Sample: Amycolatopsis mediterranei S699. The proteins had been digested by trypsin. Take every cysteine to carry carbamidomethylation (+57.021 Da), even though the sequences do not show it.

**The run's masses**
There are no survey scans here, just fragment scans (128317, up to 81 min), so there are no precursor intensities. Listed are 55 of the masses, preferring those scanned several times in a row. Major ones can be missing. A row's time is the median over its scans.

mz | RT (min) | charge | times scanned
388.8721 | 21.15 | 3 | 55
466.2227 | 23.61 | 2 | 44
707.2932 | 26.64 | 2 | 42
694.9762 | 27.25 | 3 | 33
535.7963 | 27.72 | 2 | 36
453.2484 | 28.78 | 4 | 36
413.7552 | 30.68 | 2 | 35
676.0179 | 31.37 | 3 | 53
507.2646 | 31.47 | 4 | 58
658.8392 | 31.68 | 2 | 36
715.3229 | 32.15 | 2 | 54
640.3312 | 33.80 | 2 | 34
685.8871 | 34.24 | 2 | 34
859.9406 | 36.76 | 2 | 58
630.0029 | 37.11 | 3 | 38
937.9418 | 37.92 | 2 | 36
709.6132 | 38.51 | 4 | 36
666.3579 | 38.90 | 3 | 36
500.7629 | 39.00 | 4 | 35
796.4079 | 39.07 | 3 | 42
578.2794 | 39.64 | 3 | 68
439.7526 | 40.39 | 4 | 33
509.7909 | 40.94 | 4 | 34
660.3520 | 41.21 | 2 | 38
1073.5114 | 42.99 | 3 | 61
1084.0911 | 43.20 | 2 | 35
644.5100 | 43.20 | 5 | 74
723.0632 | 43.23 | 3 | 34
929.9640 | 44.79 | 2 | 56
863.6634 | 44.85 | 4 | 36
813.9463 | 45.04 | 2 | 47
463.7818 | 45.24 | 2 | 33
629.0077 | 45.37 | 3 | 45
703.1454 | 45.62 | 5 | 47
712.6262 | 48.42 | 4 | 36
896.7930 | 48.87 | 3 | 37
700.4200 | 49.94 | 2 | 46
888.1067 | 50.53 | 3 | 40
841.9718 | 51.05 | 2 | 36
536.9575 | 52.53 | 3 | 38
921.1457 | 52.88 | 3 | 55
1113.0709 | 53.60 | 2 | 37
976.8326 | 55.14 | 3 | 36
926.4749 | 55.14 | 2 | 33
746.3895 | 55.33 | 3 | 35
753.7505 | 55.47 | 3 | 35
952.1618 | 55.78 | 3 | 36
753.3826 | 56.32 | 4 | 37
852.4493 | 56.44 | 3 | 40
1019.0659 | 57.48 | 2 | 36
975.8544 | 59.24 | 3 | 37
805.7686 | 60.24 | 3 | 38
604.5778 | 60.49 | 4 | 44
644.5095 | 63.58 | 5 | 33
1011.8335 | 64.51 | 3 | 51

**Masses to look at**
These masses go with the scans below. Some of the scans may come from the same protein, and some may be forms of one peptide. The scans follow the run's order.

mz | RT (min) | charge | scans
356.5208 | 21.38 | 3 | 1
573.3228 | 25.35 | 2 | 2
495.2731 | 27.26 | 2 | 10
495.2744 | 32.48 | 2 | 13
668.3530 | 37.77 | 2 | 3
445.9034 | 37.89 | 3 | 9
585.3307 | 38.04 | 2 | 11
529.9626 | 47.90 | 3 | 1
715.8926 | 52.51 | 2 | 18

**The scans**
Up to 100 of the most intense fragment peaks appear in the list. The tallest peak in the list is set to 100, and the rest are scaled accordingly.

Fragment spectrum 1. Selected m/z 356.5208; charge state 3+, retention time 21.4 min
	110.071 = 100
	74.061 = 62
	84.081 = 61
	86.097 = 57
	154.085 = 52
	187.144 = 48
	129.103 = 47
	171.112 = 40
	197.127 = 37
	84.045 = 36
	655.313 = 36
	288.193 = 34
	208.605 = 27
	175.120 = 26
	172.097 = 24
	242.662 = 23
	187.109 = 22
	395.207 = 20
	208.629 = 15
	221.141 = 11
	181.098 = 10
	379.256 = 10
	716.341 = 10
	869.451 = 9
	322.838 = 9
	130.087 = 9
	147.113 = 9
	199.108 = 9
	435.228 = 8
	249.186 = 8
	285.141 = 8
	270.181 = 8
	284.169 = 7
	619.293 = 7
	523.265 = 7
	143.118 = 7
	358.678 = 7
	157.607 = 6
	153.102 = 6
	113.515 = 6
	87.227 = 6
Fragment matches: {"imm(H)": 110.071, "y1^2": 74.061, "imm(K-NH3)": 84.081, "imm(L/I)": 86.097, "y1-H2O": 129.103, "a2": 171.112, "imm(Q-NH3)": 84.045, "y5": 655.313, "y3-NH3": 395.207, "b2-H2O": 181.098, "y7": 869.451, "y8^3": 322.838, "y1-NH3": 130.087, "y1": 147.113, "b2": 199.108, "y7^2": 435.228, "y2": 284.169, "y4-NH3": 523.265}
Top hit: TPTIDQQHK - 95%

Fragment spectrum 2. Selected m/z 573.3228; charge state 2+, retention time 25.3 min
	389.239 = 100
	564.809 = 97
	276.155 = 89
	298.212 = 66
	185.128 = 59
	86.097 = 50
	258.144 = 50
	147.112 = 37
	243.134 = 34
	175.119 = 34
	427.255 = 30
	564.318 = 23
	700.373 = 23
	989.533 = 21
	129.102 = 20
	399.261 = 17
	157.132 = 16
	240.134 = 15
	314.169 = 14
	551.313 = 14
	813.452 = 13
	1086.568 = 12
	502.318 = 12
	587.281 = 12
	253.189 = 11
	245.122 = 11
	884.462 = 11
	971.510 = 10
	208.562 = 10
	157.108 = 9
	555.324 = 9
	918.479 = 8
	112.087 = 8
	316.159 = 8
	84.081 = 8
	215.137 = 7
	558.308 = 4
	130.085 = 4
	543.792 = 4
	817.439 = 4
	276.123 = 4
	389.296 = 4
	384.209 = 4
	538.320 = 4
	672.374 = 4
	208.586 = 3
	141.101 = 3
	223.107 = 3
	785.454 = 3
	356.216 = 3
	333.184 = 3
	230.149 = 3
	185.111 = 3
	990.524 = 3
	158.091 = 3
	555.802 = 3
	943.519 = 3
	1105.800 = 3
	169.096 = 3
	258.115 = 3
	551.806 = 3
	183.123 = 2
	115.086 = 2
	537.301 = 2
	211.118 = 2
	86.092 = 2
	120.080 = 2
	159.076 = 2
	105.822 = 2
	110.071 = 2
Fragment matches: {"precursor-NH3^2": 564.809, "internal LIA": 298.212, "imm(L/I)": 86.097, "y1": 175.119, "precursor-H2O^2": 564.318, "b7": 700.373, "y10": 989.533, "b8": 813.452, "b6": 587.281, "y2-NH3": 245.122, "b10": 971.510, "y1-H2O": 157.108, "y9": 918.479, "imm(R-NH3)": 112.087, "y3-NH3": 316.159, "y8": 817.439, "a7": 672.374, "a8": 785.454, "y3": 333.184, "y1-NH3": 158.091, "a10": 943.519, "b2-NH3": 211.118}
Top hit: RATSGNLIASR - 99%

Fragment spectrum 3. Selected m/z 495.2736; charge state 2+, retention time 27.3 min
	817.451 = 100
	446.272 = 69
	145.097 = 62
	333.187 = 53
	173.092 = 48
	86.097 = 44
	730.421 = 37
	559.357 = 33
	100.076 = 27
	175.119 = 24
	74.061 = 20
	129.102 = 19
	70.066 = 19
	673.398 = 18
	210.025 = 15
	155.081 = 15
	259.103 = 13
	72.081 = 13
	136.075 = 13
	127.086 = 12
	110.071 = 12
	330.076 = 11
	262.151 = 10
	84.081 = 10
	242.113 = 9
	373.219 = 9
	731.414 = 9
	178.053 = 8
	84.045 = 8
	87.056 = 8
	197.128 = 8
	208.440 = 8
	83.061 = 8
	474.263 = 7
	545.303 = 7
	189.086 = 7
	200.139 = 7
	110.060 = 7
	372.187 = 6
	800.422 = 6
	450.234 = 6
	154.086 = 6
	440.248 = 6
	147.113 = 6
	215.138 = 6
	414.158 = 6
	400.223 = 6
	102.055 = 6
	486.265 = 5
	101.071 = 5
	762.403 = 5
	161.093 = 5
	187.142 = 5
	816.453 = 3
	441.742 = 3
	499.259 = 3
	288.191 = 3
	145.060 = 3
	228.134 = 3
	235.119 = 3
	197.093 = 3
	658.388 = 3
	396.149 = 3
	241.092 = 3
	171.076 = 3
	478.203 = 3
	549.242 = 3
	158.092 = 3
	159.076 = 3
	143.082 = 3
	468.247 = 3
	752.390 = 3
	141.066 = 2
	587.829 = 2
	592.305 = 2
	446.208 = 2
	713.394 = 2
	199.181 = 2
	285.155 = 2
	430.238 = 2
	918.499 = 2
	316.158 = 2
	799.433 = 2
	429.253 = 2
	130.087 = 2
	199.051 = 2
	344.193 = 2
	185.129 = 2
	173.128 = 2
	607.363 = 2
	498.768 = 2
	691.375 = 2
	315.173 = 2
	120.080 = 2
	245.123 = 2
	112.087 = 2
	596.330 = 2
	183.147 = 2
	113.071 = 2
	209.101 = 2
Compared with scan 2, the neutral mass is about 156.10 Da lighter. The peaks in common include scan 2's y1, y3, y8 and y9.
Fragment matches: {"y8": 817.451, "y4": 446.272, "a2": 145.097, "y3": 333.187, "b2": 173.092, "imm(L/I)": 86.097, "y7": 730.421, "y5": 559.357, "y1": 175.119, "imm(T)": 74.061, "y6": 673.398, "b2-H2O": 155.081, "internal SGN": 259.103, "y2": 262.151, "b3-H2O": 242.113, "imm(N)": 87.056, "internal TS": 189.086, "internal NL-CO": 200.139, "internal SGNL": 372.187, "y8-NH3": 800.422, "b5-NH3": 414.158, "y8-H2O^2": 400.223, "precursor-H2O^2": 486.265, "internal TS-CO": 161.093, "internal SG": 145.060, "internal NL": 228.134, "internal SGN-H2O": 241.092, "internal TS-H2O": 171.076, "y1-NH3": 158.092, "internal AS": 159.076, "internal AS-H2O": 141.066, "y7-NH3": 713.394, "internal GNL": 285.155, "y9": 918.499, "y3-NH3": 316.158, "y8-H2O": 799.433, "internal IA": 185.129, "y3-H2O": 315.173, "y2-NH3": 245.123, "imm(R-NH3)": 112.087}
Top hit: ATSGNLIASR - 99%

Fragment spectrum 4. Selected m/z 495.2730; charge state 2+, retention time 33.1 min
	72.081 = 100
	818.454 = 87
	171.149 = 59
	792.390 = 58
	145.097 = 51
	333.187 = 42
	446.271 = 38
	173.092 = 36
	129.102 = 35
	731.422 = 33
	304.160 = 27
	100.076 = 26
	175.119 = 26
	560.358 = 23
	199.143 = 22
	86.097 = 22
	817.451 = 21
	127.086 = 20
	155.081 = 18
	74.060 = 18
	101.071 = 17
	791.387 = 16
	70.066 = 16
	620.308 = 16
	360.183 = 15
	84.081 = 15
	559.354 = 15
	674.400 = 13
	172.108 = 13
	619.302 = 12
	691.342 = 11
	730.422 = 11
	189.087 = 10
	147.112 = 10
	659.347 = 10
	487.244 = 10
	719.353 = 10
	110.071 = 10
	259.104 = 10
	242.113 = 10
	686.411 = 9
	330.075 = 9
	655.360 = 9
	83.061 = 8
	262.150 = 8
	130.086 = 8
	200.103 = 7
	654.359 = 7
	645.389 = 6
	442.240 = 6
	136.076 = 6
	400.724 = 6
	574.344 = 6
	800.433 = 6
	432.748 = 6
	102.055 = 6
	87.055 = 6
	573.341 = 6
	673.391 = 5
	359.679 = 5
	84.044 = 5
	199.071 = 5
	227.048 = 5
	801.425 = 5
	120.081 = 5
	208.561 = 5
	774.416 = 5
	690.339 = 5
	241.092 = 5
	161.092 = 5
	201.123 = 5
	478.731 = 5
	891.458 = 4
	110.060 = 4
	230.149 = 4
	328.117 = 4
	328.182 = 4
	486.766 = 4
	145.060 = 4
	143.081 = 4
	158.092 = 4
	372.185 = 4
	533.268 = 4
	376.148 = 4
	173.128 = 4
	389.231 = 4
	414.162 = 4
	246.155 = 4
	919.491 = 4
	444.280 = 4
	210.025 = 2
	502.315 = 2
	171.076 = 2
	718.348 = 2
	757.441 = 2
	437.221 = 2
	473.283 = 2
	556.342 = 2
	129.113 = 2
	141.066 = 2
Same precursor as scan 3, but 6 min later. Recurring here: scan 3's y1, y2, y3, y4, y5, y6, y7 and y8.
Fragment matches: {"a2": 145.097, "y3": 333.187, "y4": 446.271, "b2": 173.092, "y1": 175.119, "imm(L/I)": 86.097, "y8": 817.451, "b2-H2O": 155.081, "imm(T)": 74.060, "y5": 559.354, "y7": 730.422, "internal SGN": 259.104, "b3-H2O": 242.113, "y2": 262.150, "imm(N)": 87.055, "y6": 673.391, "internal SGN-H2O": 241.092, "y1-NH3": 158.092, "internal SGNL": 372.185, "b5-NH3": 414.162, "imm(R)": 129.113}
Top hit: ATSGNLIASR - 99%

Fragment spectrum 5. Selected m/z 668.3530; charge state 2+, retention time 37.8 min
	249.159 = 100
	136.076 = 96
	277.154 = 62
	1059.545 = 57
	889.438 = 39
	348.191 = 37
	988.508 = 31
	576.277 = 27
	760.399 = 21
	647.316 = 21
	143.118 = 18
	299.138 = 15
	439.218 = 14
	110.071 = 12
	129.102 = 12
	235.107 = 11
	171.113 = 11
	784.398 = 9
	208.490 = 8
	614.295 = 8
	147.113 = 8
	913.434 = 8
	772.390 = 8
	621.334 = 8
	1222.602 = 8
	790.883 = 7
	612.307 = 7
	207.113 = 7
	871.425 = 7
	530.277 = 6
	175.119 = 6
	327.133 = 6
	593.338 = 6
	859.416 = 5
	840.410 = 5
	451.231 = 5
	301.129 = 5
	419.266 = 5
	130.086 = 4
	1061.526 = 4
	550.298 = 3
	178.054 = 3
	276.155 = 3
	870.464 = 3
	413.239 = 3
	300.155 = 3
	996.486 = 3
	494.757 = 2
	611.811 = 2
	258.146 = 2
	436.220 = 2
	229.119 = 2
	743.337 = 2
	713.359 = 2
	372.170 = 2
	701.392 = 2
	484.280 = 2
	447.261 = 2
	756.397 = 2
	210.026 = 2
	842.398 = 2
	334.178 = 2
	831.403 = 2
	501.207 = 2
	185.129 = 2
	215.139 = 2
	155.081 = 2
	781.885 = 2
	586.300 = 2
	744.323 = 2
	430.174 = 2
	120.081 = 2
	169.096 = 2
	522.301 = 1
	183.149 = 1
Fragment matches: {"a2": 249.159, "imm(Y)": 136.076, "b2": 277.154, "y9": 1059.545, "y7": 889.438, "b3": 348.191, "y8": 988.508, "y4": 576.277, "y6": 760.399, "y5": 647.316, "internal AV-CO": 143.118, "y3": 439.218, "imm(H)": 110.071, "y1-H2O": 129.102, "internal YA": 235.107, "internal AV": 171.113, "y1": 147.113, "y10": 1222.602, "internal YA-CO": 207.113, "y7-H2O": 871.425, "y9^2": 530.277, "internal ELAH": 451.231, "internal HY": 301.129, "a4": 419.266, "y1-NH3": 130.086, "y2": 276.155, "internal AVEL": 413.239, "internal AVE": 300.155, "y8^2": 494.757, "y10^2": 611.811, "y2-H2O": 258.146, "y7-H2O^2": 436.220, "internal VE": 229.119, "b4": 447.261, "internal YAV": 334.178, "internal AHYE": 501.207, "internal LA": 185.129, "internal HYE": 430.174}
Top hit: LYAVELAHYEK - 99%

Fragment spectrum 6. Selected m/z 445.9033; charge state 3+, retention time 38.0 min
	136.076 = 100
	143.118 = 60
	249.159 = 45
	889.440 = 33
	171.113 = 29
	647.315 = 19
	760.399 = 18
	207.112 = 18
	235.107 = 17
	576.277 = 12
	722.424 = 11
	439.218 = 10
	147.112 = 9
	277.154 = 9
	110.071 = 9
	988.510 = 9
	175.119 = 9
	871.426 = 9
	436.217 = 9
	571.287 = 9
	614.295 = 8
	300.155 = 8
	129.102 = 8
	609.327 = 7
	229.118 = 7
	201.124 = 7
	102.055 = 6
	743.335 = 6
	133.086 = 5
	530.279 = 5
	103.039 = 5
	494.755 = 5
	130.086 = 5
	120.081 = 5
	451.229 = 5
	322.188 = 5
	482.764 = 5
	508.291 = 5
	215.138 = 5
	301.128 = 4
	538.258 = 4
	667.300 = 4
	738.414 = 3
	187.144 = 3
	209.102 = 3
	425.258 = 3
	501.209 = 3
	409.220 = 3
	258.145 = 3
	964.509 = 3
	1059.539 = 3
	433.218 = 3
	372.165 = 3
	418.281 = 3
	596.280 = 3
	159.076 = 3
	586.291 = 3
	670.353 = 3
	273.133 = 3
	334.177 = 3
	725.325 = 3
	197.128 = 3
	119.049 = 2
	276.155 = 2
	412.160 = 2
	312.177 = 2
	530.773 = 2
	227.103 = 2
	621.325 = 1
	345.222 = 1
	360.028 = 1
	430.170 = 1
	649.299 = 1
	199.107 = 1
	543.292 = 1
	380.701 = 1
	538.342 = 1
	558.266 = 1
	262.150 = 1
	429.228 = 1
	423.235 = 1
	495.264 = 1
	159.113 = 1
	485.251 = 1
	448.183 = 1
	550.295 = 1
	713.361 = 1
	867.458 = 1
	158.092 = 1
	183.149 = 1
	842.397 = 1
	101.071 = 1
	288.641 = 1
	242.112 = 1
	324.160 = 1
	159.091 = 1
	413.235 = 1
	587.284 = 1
Same neutral mass as scan 5, in a different charge state and at about the same time. The peaks in common include that scan's y4, y5, y6, y7, y8, y8^2, y9 and y9^2.
Fragment matches: {"imm(Y)": 136.076, "internal AV-CO": 143.118, "a2": 249.159, "y7": 889.440, "internal AV": 171.113, "y5": 647.315, "y6": 760.399, "internal YA-CO": 207.112, "internal YA": 235.107, "y4": 576.277, "y3": 439.218, "y1": 147.112, "b2": 277.154, "imm(H)": 110.071, "y8": 988.510, "y7-H2O": 871.426, "y7-H2O^2": 436.217, "internal AVE": 300.155, "y1-H2O": 129.102, "internal VE": 229.118, "internal VE-CO": 201.124, "imm(E)": 102.055, "y9^2": 530.279, "y8^2": 494.755, "y1-NH3": 130.086, "internal ELAH": 451.229, "internal LAH": 322.188, "internal HY": 301.128, "internal AH": 209.102, "internal AHYE": 501.209, "y2-H2O": 258.145, "y9": 1059.539, "internal AHY": 372.165, "b10-H2O^2": 586.291, "internal HY-CO": 273.133, "internal YAV": 334.177, "y2": 276.155, "internal HYE-H2O": 412.160, "b9^2": 530.773, "internal HYE": 430.170, "y6^2": 380.701, "y4-H2O": 558.266, "internal LAHY": 485.251, "y4^2": 288.641, "y5^2": 324.160}
Top hit: LYAVELAHYEK - 99%

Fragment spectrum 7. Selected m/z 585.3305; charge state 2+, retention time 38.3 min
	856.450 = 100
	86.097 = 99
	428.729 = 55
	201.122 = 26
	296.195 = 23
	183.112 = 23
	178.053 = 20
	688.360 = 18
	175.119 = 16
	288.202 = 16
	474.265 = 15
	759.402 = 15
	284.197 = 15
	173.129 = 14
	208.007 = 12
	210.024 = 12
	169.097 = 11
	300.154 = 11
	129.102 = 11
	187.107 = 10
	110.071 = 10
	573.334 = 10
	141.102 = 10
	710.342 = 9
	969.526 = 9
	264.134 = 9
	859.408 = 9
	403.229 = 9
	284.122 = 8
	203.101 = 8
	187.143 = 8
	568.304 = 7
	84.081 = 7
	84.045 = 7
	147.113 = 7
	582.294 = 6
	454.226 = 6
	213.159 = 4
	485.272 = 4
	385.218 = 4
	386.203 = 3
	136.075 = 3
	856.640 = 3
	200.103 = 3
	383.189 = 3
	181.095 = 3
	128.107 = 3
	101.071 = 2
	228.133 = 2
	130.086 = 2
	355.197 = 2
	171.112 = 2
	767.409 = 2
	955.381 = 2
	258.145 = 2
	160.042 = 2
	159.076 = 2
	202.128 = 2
Fragment matches: {"y8": 856.450, "imm(L/I)": 86.097, "y8^2": 428.729, "b2": 201.122, "b3-H2O": 296.195, "b2-H2O": 183.112, "y6": 688.360, "y4": 474.265, "y7": 759.402, "a2": 173.129, "internal PA": 169.097, "y1-H2O": 129.102, "y5": 573.334, "internal PA-CO": 141.102, "y9": 969.526, "y3": 403.229, "internal PAD": 284.122, "imm(K-NH3)": 84.081, "imm(Q-NH3)": 84.045, "y1": 147.113, "internal PADVA": 454.226, "y9^2": 485.272, "y3-H2O": 385.218, "y3-NH3": 386.203, "internal AQ": 200.103, "internal PADV": 383.189, "imm(Q)": 101.071, "y1-NH3": 130.086, "internal VA": 171.112, "y2-NH3": 258.145, "b2 iso1": 202.128}
Top hit: VTIPADVAQQK - 99%

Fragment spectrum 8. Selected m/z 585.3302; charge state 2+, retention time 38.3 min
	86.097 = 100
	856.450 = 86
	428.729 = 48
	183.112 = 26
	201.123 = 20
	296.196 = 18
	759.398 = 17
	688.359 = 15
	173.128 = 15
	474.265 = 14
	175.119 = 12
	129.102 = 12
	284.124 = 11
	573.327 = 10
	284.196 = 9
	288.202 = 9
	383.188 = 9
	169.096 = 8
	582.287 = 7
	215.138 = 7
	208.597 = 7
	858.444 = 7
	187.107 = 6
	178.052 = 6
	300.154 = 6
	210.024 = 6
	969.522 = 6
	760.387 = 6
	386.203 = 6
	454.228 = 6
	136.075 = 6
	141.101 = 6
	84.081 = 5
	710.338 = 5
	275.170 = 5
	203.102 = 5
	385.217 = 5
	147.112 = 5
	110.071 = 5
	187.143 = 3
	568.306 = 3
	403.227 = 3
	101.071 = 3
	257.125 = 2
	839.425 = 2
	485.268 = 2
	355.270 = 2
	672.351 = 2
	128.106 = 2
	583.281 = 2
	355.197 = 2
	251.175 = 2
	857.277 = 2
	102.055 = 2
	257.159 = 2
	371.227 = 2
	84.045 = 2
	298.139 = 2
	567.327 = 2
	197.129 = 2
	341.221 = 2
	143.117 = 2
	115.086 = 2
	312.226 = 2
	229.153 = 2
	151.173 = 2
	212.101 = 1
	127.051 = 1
The same precursor as scan 7 and at about the same time. Shared peaks include that scan's y4, y5, y6, y7, y8, y8^2, y9 and y9^2.
Fragment matches: {"imm(L/I)": 86.097, "y8": 856.450, "y8^2": 428.729, "b2-H2O": 183.112, "b2": 201.123, "b3-H2O": 296.196, "y7": 759.398, "y6": 688.359, "a2": 173.128, "y4": 474.265, "y1-H2O": 129.102, "internal PAD": 284.124, "y5": 573.327, "internal PADV": 383.188, "internal PA": 169.096, "internal PADVAQ": 582.287, "internal TI": 215.138, "y9": 969.522, "y3-NH3": 386.203, "internal PADVA": 454.228, "internal PA-CO": 141.101, "imm(K-NH3)": 84.081, "y2": 275.170, "y3-H2O": 385.217, "y1": 147.112, "internal TI-CO": 187.143, "y3": 403.227, "imm(Q)": 101.071, "internal QQ": 257.125, "y8-NH3": 839.425, "y9^2": 485.268, "y2-H2O": 257.159, "imm(Q-NH3)": 84.045, "internal TI-H2O": 197.129}
Top hit: VTIPADVAQQK - 99%

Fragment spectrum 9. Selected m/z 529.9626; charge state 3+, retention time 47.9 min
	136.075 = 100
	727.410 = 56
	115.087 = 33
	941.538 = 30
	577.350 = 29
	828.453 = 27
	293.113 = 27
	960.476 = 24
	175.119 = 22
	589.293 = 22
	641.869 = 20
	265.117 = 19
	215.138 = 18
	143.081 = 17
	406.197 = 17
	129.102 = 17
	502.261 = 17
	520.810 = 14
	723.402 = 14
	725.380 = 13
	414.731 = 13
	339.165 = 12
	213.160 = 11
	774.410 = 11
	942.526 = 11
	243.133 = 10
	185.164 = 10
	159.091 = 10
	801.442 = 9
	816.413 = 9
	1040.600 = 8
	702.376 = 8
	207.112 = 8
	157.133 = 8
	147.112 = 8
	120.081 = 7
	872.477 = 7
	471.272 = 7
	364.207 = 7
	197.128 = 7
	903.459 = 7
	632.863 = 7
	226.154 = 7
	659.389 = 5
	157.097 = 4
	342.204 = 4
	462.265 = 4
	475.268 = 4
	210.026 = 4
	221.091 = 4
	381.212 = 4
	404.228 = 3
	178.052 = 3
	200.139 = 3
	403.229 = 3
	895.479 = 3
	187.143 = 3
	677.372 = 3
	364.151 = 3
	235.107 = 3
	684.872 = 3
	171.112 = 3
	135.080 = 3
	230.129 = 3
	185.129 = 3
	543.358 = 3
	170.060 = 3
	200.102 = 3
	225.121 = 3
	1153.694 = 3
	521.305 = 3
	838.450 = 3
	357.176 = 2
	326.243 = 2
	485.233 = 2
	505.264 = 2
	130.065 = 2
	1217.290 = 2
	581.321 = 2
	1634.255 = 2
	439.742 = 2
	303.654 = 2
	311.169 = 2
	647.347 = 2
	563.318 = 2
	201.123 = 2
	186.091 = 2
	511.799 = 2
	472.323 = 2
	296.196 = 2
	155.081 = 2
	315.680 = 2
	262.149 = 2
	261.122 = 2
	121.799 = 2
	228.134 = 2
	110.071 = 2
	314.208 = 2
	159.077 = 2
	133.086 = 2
Fragment matches: {"imm(Y)": 136.075, "y6": 727.410, "a2": 115.087, "y8": 941.538, "y10^2": 577.350, "y7": 828.453, "internal YE": 293.113, "y1": 175.119, "y11^2": 641.869, "internal YE-CO": 265.117, "internal LT": 215.138, "b2": 143.081, "internal YEL": 406.197, "y4": 502.261, "y9^2": 520.810, "y12^2": 723.402, "y7^2": 414.731, "internal LV": 213.160, "internal EL": 243.133, "internal LV-CO": 185.164, "y9": 1040.600, "internal AY-CO": 207.112, "y8^2": 471.272, "y6^2": 364.207, "internal LT-H2O": 197.128, "y11-H2O^2": 632.863, "internal PK": 226.154, "internal ELV": 342.204, "y8-H2O^2": 462.265, "internal LT-CO": 187.143, "internal AYE": 364.151, "internal AY": 235.107, "internal EL-H2O": 225.121, "y10": 1153.694, "internal LVL": 326.243, "y4-NH3": 485.233, "internal YELV": 505.264, "b6": 647.347, "y9-H2O^2": 511.799, "internal VLT-H2O": 296.196, "y5^2": 315.680, "internal VLT": 314.208}
Top hit: AAYELVLTPKPTER - 99%
Probably co-isolated: VGEDALAAWK (2+), giving y1 147.112, b2 157.097, y3 404.228, y4 475.268, y6 659.389, y7 774.410, y8 903.459, y9 960.476

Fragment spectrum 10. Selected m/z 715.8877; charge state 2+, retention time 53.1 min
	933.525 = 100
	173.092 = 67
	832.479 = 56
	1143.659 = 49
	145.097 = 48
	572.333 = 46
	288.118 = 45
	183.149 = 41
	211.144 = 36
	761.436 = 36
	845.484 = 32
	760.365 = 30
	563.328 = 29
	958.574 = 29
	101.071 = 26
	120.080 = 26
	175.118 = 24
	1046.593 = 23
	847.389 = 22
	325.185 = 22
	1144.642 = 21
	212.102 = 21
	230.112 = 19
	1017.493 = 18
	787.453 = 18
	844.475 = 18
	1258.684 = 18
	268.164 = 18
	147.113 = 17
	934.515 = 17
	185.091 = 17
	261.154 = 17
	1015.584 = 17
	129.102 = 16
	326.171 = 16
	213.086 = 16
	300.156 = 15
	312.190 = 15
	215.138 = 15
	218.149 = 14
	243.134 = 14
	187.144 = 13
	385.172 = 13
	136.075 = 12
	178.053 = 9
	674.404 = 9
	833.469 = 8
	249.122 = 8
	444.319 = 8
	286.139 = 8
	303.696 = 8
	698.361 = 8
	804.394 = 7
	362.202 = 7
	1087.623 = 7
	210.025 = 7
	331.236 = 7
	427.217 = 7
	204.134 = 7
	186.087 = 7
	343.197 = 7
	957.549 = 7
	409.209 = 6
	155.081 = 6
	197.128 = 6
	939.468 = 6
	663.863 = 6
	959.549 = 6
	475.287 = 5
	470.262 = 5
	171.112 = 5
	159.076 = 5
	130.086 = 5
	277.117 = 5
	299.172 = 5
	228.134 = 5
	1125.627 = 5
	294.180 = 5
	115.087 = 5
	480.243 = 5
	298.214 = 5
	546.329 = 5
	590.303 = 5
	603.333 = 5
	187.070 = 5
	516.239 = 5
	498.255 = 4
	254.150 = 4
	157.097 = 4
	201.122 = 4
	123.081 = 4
Fragment matches: {"y9": 933.525, "b2": 173.092, "y8": 832.479, "y11": 1143.659, "a2": 145.097, "y11^2": 572.333, "b3": 288.118, "internal PL-CO": 183.149, "internal PL": 211.144, "y7": 761.436, "y11-H2O^2": 563.328, "y12": 1258.684, "y1": 147.113, "internal DP-CO": 185.091, "y1-H2O": 129.102, "internal DPL": 326.171, "internal DP": 213.086, "internal PLT": 312.190, "internal LT": 215.138, "y2": 218.149, "internal EL": 243.134, "internal LT-CO": 187.144, "b4": 385.172, "y6": 674.404, "y4": 444.319, "y3": 331.236, "internal DPLT": 427.217, "b2-H2O": 155.081, "internal LT-H2O": 197.128, "a5": 470.262, "internal AS": 159.076, "y1-NH3": 130.086, "internal PLT-H2O": 294.180, "b5-H2O": 480.243, "internal LLA": 298.214, "internal AD": 187.070, "b5": 498.255, "y2-NH3": 201.122}
Top hit: TADPLTASTELLAK - 99%

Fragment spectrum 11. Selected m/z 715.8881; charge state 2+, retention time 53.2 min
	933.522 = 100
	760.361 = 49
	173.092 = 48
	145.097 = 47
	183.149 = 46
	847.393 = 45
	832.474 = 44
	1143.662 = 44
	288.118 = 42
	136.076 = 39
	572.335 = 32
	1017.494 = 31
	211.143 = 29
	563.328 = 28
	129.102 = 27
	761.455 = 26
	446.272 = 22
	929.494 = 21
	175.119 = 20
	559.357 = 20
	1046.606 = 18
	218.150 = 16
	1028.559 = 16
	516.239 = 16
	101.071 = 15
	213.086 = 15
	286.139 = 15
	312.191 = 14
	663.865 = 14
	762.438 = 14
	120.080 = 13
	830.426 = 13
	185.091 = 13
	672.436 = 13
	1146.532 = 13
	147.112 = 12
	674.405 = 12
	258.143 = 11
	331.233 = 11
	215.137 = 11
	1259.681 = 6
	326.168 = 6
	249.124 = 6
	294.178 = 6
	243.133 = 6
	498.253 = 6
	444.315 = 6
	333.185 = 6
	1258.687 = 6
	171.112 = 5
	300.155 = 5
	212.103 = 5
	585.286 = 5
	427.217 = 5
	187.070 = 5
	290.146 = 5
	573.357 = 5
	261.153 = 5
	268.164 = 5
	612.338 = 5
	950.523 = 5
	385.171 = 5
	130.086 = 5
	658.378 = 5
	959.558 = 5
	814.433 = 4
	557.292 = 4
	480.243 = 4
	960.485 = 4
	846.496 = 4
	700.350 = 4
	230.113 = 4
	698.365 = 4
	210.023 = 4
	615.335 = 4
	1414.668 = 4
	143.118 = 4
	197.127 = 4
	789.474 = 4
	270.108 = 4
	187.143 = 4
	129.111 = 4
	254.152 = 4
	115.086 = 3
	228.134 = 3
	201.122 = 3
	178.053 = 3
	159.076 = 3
The same precursor as scan 10 and at about the same time. Recurring here: scan 10's y3, y4, y6, y8, y9, y11, y11^2 and y12.
Fragment matches: {"y9": 933.522, "b2": 173.092, "a2": 145.097, "internal PL-CO": 183.149, "y8": 832.474, "y11": 1143.662, "b3": 288.118, "y11^2": 572.335, "internal PL": 211.143, "y11-H2O^2": 563.328, "y1-H2O": 129.102, "y10": 1046.606, "y2": 218.150, "internal DP": 213.086, "internal PLT": 312.191, "internal DP-CO": 185.091, "y1": 147.112, "y6": 674.405, "y3": 331.233, "internal LT": 215.137, "y12 iso1": 1259.681, "internal DPL": 326.168, "internal PLT-H2O": 294.178, "internal EL": 243.133, "b5": 498.253, "y4": 444.315, "y12": 1258.687, "internal DPLT": 427.217, "internal AD": 187.070, "y5": 573.357, "b4": 385.171, "y1-NH3": 130.086, "b5-H2O": 480.243, "internal LT-H2O": 197.127, "b3-H2O": 270.108, "internal LT-CO": 187.143, "y2-NH3": 201.122, "internal AS": 159.076}
Top hit: TADPLTASTELLAK - 99%

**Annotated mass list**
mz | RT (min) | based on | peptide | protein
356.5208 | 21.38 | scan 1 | TPTIDQQHK | MucB/RseB N-terminal domain-containing protein (A0A9R0UDD1)
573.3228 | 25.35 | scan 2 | RATSGNLIASR | prcB
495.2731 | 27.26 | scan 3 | ATSGNLIASR | prcB
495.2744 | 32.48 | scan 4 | ATSGNLIASR | prcB
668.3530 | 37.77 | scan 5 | LYAVELAHYEK | prcB
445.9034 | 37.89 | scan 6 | LYAVELAHYEK | prcB
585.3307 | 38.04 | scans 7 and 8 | VTIPADVAQQK | MucB/RseB N-terminal domain-containing protein (A0A9R0UDD1)
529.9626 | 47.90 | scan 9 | AAYELVLTPKPTER | MucB/RseB N-terminal domain-containing protein (A0A9R0UDD1)
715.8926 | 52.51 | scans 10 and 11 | TADPLTASTELLAK | MucB/RseB N-terminal domain-containing protein (A0A9R0UDD1)

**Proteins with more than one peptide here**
- Scans 1, 7, 8, 9, 10 and 11: 4 peptides of MucB/RseB N-terminal domain-containing protein (RAM_41290, A0A9R0UDD1). These scans cover residues 130-140, 147-160, 179-192 and 255-263 of its 365 residues.
- Scans 2, 3, 4, 5 and 6: 3 peptides of Proteasome subunit beta (prcB, A0A9R0NZH1). These scans cover residues 72-82 and 111-121 of its 284 residues.